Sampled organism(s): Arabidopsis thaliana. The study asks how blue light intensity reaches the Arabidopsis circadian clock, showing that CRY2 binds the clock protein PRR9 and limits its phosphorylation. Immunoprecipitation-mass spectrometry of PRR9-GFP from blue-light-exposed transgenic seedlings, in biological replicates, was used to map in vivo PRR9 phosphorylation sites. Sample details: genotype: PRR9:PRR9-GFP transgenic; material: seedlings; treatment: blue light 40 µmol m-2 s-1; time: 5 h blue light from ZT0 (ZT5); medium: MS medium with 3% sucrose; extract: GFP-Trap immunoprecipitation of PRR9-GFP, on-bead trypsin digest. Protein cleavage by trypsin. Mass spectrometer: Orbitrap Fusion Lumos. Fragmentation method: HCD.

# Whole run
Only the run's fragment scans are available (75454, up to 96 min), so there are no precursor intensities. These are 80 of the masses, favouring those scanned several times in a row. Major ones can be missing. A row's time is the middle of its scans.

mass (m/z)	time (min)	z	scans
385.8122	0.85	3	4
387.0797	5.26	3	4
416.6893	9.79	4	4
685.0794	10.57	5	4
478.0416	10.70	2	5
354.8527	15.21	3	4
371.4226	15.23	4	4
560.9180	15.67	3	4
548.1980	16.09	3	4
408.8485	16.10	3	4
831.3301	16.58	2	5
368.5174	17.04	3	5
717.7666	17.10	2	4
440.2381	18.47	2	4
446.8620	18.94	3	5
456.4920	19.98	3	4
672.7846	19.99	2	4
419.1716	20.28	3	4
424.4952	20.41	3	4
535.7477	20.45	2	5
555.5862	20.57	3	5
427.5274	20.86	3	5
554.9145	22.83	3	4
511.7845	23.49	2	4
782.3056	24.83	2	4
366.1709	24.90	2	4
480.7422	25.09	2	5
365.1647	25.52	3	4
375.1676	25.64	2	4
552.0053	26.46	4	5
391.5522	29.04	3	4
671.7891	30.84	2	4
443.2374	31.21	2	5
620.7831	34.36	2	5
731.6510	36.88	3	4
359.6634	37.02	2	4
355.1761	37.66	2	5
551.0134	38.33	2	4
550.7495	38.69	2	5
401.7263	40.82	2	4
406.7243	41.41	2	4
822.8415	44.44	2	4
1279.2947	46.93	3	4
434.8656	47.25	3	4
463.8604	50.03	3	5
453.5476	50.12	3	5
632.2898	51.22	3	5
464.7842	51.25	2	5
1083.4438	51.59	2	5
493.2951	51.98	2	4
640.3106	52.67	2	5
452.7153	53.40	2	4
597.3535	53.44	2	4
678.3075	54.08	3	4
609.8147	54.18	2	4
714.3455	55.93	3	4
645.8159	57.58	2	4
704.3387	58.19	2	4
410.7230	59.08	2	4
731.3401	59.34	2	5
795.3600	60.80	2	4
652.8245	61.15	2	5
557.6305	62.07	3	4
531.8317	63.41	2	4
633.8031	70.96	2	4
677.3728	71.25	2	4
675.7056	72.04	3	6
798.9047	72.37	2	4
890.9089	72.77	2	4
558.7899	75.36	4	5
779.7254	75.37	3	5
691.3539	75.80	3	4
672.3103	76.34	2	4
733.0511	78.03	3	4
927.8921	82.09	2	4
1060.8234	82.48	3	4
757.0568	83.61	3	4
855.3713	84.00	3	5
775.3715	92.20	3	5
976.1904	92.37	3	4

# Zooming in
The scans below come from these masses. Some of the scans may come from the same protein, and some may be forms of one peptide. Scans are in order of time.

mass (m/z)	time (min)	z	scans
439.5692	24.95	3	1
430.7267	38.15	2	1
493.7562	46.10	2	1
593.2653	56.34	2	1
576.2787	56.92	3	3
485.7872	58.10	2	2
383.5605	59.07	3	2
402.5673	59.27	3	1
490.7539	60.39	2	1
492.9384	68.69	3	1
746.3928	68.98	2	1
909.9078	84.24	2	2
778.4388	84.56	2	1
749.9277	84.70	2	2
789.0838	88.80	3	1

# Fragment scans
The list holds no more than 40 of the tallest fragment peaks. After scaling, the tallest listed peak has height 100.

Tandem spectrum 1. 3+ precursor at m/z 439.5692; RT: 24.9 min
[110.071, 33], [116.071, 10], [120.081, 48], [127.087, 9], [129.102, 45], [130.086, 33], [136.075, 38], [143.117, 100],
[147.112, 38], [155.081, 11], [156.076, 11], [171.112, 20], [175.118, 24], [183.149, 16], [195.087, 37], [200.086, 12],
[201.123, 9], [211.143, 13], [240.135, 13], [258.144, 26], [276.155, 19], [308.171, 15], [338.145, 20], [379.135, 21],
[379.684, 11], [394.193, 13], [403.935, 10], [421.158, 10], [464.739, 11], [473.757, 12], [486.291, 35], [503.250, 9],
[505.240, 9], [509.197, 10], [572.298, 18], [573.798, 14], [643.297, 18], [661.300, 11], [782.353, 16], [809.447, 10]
First choice: GLAEHHSVPIEK - 99%
Source protein: Long chain base biosynthesis protein 1 (LCB1, Q94IB8)
Identified fragments: H immonium (110.07), y1-H2O (129.10), y1-NH3 (130.09), a2 (143.12), y1 (147.11), b2 (171.11), int PI-CO (183.15), int PI (211.14), y2-H2O (258.14), y2 (276.16), int AEH (338.15), b9^2+ (464.74), y8^2+ (473.76), y4 (486.29), y10^2+ (573.80), y7 (809.45)

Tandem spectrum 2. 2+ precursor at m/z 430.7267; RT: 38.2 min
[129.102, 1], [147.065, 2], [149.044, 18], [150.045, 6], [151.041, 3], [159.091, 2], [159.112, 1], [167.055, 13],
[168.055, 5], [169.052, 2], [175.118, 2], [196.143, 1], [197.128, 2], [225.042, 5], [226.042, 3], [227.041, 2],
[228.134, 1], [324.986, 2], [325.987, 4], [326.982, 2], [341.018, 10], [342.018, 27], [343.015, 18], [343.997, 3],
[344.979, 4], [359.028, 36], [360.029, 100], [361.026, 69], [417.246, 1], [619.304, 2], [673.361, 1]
First choice: QLSDELR - 90%
Source protein: 1-deoxy-D-xylulose-5-phosphate synthase, chloroplastic (DXS, Q38854)
Identified fragments: y1 (175.12), y3 (417.25), y5 (619.30)

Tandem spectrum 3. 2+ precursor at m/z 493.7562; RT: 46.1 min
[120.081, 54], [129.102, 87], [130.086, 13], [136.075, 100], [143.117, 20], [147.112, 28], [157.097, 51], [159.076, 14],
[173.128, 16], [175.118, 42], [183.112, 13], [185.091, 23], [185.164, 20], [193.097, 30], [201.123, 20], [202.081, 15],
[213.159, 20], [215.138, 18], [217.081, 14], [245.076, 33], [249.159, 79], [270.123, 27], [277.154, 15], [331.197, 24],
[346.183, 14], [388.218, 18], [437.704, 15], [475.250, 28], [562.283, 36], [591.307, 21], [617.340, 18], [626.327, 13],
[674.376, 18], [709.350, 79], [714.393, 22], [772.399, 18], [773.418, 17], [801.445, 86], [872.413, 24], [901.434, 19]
First choice: LYFSSGPSK via the M+1 peak - 99%
Source protein: Zinc finger CCCH domain-containing protein 1 (At1g01350, Q8GX84)
Identified fragments: F immonium (120.08), y1-H2O (129.10), y1-NH3 (130.09), Y immonium (136.08), y1 (147.11), int PS-CO (157.10), int PS (185.09), a2 (249.16), b2 (277.15), y3 (331.20), y4 (388.22), y5 (475.25), y6 (562.28), y7 (709.35), y8 (872.41)

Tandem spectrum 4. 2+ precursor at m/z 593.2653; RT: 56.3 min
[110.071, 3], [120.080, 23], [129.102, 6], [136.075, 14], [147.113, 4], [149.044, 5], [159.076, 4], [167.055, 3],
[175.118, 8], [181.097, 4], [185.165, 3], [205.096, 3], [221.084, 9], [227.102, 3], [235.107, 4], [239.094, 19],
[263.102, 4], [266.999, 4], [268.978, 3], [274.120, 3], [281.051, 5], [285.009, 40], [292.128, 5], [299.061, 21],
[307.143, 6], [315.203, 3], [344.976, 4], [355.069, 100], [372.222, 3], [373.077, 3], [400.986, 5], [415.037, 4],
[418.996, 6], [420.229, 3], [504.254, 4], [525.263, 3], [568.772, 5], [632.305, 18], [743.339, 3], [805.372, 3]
First choice: FDYQPDIC[Carbamidomethyl]K - 99%
Source protein: Zinc finger CCCH domain-containing protein 1 (At1g01350, Q8GX84) (or a close relative)
Identified fragments: F immonium (120.08), y1-H2O (129.10), Y immonium (136.08), y1 (147.11), a2 (235.11), b2 (263.10), y2 (307.14), y3 (420.23), y5 (632.31), y6-NH3 (743.34)

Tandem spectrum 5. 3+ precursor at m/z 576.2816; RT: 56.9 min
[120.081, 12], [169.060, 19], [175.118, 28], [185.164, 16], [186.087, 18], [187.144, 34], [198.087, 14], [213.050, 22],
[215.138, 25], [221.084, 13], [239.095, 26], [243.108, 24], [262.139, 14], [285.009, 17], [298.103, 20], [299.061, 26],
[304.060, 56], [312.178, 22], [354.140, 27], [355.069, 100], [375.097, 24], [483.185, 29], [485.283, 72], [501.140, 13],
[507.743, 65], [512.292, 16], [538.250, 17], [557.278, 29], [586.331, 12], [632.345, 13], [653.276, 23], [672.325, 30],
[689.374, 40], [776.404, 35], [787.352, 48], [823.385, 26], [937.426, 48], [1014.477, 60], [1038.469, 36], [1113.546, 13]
First choice: EGGQELVGGLDC[Carbamidomethyl]TVHR - 90%
Source protein: Probable pyridoxal 5'-phosphate synthase subunit PDX2 (PDX2, Q8LAD0)
Identified fragments: b2-H2O (169.06), y1 (175.12), int GGQ (243.11), y2 (312.18), b4-H2O (354.14), b5-H2O (483.19), y9^2+ (507.74), y4 (512.29), y10^2+ (557.28), y5 (672.33), y6 (787.35), y9 (1014.48), b11-NH3 (1038.47), y10 (1113.55)
Probably co-isolated: ITNGLDFEDK, charge 2, m/z 576.28; its peaks: b2 (215.14), y2 (262.14), y4 (538.25), y5 (653.28), y7 (823.39), y8 (937.43)

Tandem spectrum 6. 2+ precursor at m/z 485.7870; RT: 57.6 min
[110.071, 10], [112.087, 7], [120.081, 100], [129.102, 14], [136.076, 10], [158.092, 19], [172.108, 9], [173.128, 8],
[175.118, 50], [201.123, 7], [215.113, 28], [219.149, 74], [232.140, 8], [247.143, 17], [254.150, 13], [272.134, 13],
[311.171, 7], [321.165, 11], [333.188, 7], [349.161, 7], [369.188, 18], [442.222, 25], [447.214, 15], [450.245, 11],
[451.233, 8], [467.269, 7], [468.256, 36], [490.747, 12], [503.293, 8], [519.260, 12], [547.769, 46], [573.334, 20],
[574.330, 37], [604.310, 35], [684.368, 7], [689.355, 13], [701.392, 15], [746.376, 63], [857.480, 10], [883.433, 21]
First choice: LGVQGVEIR - 90%
Source protein: Probable pyridoxal 5'-phosphate synthase subunit PDX2 (PDX2, Q8LAD0)
Identified fragments: R-NH3 immonium (112.09), y1-NH3 (158.09), y1 (175.12), y5 (573.33), y6-NH3 (684.37), y6 (701.39), y8 (857.48)
Probably co-isolated: FVIGGPHGDAGLTGR, charge 3, m/z 485.26; its peaks: y2 (232.14), b2 (247.14), y3 (333.19), y5 (503.29), y6 (574.33), y7 (689.36), y8 (746.38), y9 (883.43)

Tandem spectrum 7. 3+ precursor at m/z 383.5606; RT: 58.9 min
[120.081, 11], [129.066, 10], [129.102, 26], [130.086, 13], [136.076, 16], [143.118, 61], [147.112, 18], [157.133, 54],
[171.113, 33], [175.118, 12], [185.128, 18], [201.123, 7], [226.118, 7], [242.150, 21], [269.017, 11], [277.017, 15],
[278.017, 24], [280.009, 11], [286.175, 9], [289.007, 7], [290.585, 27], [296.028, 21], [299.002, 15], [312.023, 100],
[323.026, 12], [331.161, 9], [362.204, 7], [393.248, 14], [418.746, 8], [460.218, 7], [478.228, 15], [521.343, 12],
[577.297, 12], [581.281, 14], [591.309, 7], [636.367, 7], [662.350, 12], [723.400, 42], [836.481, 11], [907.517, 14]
First choice: AGIALSDKFVK - 99%
Source protein: Glyceraldehyde-3-phosphate dehydrogenase GAPC2, cytosolic (GAPC2, Q9FX54) (or a close relative)
Identified fragments: F immonium (120.08), b2 (129.07), y1-H2O (129.10), y1-NH3 (130.09), y1 (147.11), b3 (242.15), int SDK (331.16), y6^2+ (362.20), y3 (393.25), y7^2+ (418.75), int SDKF (478.23), y4 (521.34), y5 (636.37), y6 (723.40), y7 (836.48), y8 (907.52)

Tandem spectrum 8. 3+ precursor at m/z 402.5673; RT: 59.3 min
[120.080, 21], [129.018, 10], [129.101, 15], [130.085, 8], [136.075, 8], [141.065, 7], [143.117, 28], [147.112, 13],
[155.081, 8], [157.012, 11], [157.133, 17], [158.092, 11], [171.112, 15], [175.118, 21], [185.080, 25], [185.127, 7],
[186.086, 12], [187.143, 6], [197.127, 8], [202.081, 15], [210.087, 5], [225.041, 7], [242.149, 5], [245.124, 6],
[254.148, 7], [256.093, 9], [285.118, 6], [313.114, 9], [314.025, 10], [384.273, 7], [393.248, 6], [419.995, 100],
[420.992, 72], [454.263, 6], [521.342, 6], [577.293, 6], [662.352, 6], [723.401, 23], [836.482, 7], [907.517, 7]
Compared with scan 7, this peptide measures about 57.02 Da heavier. Recurring here: scan 7's y1, y3, y4, y6, y7 and y8. Shifted by that mass: that scan's b2 to 186.09.
First choice: [Carbamidomethyl]-AGIALSDKFVK - 70%
Source protein: Glyceraldehyde-3-phosphate dehydrogenase GAPC2, cytosolic (GAPC2, Q9FX54) (or a close relative), if the peptide is right
Identified fragments: F immonium (120.08), y1-H2O (129.10), y1-NH3 (130.09), y1 (147.11), a2 (158.09), b2 (186.09), y3^2+ (197.13), int GIA (242.15), y3 (393.25), y8^2+ (454.26), y4 (521.34), y6 (723.40), y7 (836.48), y8 (907.52)

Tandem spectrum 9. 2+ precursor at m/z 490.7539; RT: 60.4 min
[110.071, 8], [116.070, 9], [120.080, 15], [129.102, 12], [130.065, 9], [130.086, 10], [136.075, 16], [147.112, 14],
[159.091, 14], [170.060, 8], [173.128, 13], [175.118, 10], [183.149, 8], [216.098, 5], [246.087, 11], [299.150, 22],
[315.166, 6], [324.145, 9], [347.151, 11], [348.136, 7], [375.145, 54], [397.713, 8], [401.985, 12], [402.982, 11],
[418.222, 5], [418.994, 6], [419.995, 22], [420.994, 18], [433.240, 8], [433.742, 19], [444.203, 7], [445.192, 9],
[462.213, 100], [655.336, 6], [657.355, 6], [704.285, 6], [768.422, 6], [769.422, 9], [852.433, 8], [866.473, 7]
First choice: WHSYFIK - 90%
Source protein: Probable pyridoxal 5'-phosphate synthase subunit PDX2 (PDX2, Q8LAD0)
Identified fragments: H immonium (110.07), F immonium (120.08), y1-H2O (129.10), y1-NH3 (130.09), Y immonium (136.08), y1 (147.11), W immonium (159.09), b2 (324.15), y6^2+ (397.71), y5 (657.36)

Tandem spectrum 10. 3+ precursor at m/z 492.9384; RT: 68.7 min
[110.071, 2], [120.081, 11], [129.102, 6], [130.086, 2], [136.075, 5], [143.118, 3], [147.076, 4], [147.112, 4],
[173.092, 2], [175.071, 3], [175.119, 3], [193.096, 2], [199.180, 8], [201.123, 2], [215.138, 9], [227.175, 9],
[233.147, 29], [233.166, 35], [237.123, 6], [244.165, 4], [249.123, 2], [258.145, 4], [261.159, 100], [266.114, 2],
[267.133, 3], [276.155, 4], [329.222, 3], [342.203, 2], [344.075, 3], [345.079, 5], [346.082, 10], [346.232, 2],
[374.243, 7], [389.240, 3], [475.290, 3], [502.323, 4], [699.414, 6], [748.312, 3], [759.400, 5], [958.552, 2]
First choice: SSGSAKDDLLLLEK via the M+1 peak - 90%
Source protein: Long chain base biosynthesis protein 1 (LCB1, Q94IB8)
Identified fragments: y1-H2O (129.10), y1-NH3 (130.09), a2 (147.08), y1 (147.11), b2 (175.07), y2-H2O (258.15), y2 (276.16), y3 (389.24), y4 (502.32), b8 (748.31), y8 (958.55)

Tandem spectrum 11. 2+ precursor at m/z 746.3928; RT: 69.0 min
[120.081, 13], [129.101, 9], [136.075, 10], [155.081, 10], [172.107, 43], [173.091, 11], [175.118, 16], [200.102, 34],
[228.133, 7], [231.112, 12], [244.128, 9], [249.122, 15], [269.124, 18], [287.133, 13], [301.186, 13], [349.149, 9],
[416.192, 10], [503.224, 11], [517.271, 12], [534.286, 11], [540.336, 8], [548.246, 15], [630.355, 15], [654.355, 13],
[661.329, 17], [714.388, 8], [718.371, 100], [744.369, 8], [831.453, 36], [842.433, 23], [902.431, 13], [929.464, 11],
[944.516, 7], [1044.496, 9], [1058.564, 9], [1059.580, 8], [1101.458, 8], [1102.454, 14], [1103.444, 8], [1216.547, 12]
First choice: [Carbamidomethyl]-AASFNIIPSSTGAAK - 75%
Source protein: Glyceraldehyde-3-phosphate dehydrogenase GAPC2, cytosolic (GAPC2, Q9FX54) (or a close relative), if the peptide is right
Identified fragments: F immonium (120.08), y1-H2O (129.10), a2 (172.11), b2 (200.10), int NI (228.13), b3-H2O (269.12), b3 (287.13), int SFN (349.15), b4-H2O (416.19), y6 (534.29), b5 (548.25), b6 (661.33), y8 (718.37), y9 (831.45)

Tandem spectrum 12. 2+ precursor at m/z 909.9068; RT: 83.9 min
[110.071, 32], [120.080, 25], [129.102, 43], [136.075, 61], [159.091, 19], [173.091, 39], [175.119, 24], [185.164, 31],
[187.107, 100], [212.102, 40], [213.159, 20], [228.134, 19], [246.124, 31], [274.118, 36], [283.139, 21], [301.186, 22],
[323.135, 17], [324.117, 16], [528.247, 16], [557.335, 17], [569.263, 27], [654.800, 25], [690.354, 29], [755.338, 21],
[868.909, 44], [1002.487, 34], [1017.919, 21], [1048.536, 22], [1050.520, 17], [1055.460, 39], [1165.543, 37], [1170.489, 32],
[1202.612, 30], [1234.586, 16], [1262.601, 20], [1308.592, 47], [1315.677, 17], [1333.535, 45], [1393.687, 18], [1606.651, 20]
First choice: LVSWYDNE[Carbamidomethyl]WGYSSR - 70%
Source protein: Glyceraldehyde-3-phosphate dehydrogenase GAPC2, cytosolic (GAPC2, Q9FX54) (or a close relative), if the peptide is right
Identified fragments: Y immonium (136.08), W immonium (159.09), y1 (175.12), a2 (185.16), b2 (213.16), y5 (569.26), y6 (755.34), y8 (1055.46), y9 (1170.49), y10 (1333.54), y12 (1606.65)

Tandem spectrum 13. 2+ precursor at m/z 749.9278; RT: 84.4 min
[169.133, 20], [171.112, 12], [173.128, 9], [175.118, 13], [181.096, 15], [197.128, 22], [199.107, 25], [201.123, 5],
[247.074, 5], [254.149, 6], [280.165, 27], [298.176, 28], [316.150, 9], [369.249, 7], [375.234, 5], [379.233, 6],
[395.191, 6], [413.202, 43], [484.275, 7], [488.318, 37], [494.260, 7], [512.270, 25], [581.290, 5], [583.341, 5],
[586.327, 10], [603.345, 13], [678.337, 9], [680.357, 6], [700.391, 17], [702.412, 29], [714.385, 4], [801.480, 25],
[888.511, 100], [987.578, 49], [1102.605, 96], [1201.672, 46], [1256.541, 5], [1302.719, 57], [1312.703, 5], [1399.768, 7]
First choice: VPTVDVSVVDLTVR - 99%
Source protein: Glyceraldehyde-3-phosphate dehydrogenase GAPC2, cytosolic (GAPC2, Q9FX54) (or a close relative)
Identified fragments: a2 (169.13), int PT-CO (171.11), int TV-CO (173.13), y1 (175.12), int PT-H2O (181.10), b2 (197.13), int PT (199.11), int TV (201.12), b3-H2O (280.17), b3 (298.18), int TVD (316.15), y3 (375.23), b4-H2O (379.23), int PTVD (413.20), a5 (484.28), y4 (488.32), b5-H2O (494.26), b5 (512.27), y5 (603.35), b7-H2O (680.36), y13^2+ (700.39), y6 (702.41), y7 (801.48), y8 (888.51), y9 (987.58), y10 (1102.61), y11 (1201.67), y12 (1302.72), y13 (1399.77)

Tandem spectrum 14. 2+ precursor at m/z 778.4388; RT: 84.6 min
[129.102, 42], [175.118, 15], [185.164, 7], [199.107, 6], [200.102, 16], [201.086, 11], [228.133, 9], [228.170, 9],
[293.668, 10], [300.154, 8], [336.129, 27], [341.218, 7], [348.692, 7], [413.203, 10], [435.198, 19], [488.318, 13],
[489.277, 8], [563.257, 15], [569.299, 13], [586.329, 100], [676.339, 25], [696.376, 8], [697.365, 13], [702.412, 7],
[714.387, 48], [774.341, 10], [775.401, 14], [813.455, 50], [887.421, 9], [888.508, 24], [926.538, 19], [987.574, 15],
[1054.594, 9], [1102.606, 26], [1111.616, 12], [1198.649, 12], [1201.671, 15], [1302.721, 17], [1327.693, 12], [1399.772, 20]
Against scan 13, this peptide measures about 57.02 Da heavier. The peaks in common include scan 13's y4, y6, y8, y9, y10, y11, y12 and y13.
First choice: [Carbamidomethyl]-VPTVDVSVVDLTVR - 90%
Source protein: Glyceraldehyde-3-phosphate dehydrogenase GAPC2, cytosolic (GAPC2, Q9FX54) (or a close relative)
Identified fragments: a1 (129.10), y1 (175.12), int PT (199.11), int PTVD (413.20), y4 (488.32), y6 (702.41), y8 (888.51), y9 (987.57), y10 (1102.61), y11 (1201.67), y12 (1302.72), y13 (1399.77)

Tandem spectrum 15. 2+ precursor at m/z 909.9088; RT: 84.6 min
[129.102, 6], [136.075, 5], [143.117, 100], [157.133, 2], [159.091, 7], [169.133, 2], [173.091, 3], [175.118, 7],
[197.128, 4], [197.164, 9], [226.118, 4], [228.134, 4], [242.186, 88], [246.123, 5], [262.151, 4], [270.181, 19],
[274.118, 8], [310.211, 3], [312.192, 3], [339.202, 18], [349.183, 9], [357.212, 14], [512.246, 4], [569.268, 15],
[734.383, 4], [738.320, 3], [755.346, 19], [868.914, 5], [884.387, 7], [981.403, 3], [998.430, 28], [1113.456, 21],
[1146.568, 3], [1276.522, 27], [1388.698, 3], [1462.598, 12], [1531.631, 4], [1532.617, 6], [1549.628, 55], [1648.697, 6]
First choice: [Carbamidomethyl]-LVSWYDNEWGYSSR - 80%
Source protein: Glyceraldehyde-3-phosphate dehydrogenase GAPC2, cytosolic (GAPC2, Q9FX54) (or a close relative), if the peptide is right
Identified fragments: Y immonium (136.08), a1 (143.12), W immonium (159.09), y1 (175.12), a2 (242.19), int SW-CO (246.12), y2 (262.15), b2 (270.18), int SW (274.12), b3-H2O (339.20), y3 (349.18), b3 (357.21), y4 (512.25), y5 (569.27), y6-NH3 (738.32), y6 (755.35), y7 (884.39), y8-NH3 (981.40), y8 (998.43), y9 (1113.46), y10 (1276.52), y11 (1462.60), y12-H2O (1531.63), y12-NH3 (1532.62), y12 (1549.63), y13 (1648.70)

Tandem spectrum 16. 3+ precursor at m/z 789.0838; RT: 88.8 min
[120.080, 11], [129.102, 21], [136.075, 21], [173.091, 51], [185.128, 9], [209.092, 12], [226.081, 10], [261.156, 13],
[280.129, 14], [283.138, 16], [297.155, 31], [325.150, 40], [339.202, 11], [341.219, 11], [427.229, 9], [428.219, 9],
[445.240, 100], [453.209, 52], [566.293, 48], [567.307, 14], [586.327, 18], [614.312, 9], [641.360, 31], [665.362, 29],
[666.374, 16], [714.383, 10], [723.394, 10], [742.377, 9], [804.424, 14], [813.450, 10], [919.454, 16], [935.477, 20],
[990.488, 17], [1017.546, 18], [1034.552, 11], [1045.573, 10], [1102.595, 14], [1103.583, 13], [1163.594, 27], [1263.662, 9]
First choice: APAVLDVGPDVEVLADYPVPSNK - 99%
Source protein: Probable pyridoxal 5'-phosphate synthase subunit PDX2 (PDX2, Q8LAD0)
Identified fragments: y1-H2O (129.10), Y immonium (136.08), int LA (185.13), y2 (261.16), b4 (339.20), y4-H2O (427.23), y4-NH3 (428.22), y4 (445.24), b6 (567.31), y6 (641.36), b7 (666.37), b8 (723.39), y7 (804.42), y8 (919.45), b10 (935.48), y9 (990.49), b11 (1034.55), y10 (1103.58), b12 (1163.59)

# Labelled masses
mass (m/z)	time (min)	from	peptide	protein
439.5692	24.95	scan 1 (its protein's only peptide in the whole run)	GLAEHHSVPIEK	LCB1 (rests on one peptide)
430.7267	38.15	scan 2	QLSDELR	DXS
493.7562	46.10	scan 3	LYFSSGPSK via the M+1 peak	At1g01350
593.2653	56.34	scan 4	FDYQPDIC[Carbamidomethyl]K	At1g01350 (or a close relative)
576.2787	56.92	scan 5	EGGQELVGGLDC[Carbamidomethyl]TVHR	PDX2
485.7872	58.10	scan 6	LGVQGVEIR	PDX2
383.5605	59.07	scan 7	AGIALSDKFVK	GAPC2 (or a close relative)
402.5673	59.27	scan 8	[Carbamidomethyl]-AGIALSDKFVK (uncertain)	GAPC2 (or a close relative), if the peptide is right
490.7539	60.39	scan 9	WHSYFIK	PDX2
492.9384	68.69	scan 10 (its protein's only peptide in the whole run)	SSGSAKDDLLLLEK via the M+1 peak	LCB1 (rests on one peptide)
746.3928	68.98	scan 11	[Carbamidomethyl]-AASFNIIPSSTGAAK (uncertain)	GAPC2 (or a close relative), if the peptide is right
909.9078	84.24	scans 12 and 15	[Carbamidomethyl]-LVSWYDNEWGYSSR (uncertain)	GAPC2 (or a close relative), if the peptide is right
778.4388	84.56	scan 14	[Carbamidomethyl]-VPTVDVSVVDLTVR	GAPC2 (or a close relative)
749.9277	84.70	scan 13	VPTVDVSVVDLTVR	GAPC2 (or a close relative)
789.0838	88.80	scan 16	APAVLDVGPDVEVLADYPVPSNK	PDX2

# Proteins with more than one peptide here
- Scans 1 and 10: 2 peptides of Long chain base biosynthesis protein 1 (LCB1, Q94IB8). These scans cover residues 295-306 and 408-421 of its 482 residues.
- Scans 3 and 4: 2 peptides of Zinc finger CCCH domain-containing protein 1 (At1g01350, Q8GX84). These scans cover residues 76-84 and 199-207 of its 343 residues. 1 of the peptides could also come from a close relative.
- Scans 5, 6, 9 and 16: 4 peptides of Probable pyridoxal 5'-phosphate synthase subunit PDX2 (PDX2, Q8LAD0). These scans cover residues 22-30, 93-108, 144-166 and 211-217 of its 255 residues.
- Scans 7, 13 and 14: 2 peptides of Glyceraldehyde-3-phosphate dehydrogenase GAPC2, cytosolic (GAPC2, Q9FX54). These scans cover residues 239-252 and 303-313 of its 338 residues. Each could also come from a close relative. Scans 8, 11, 12 and 15 may belong here too.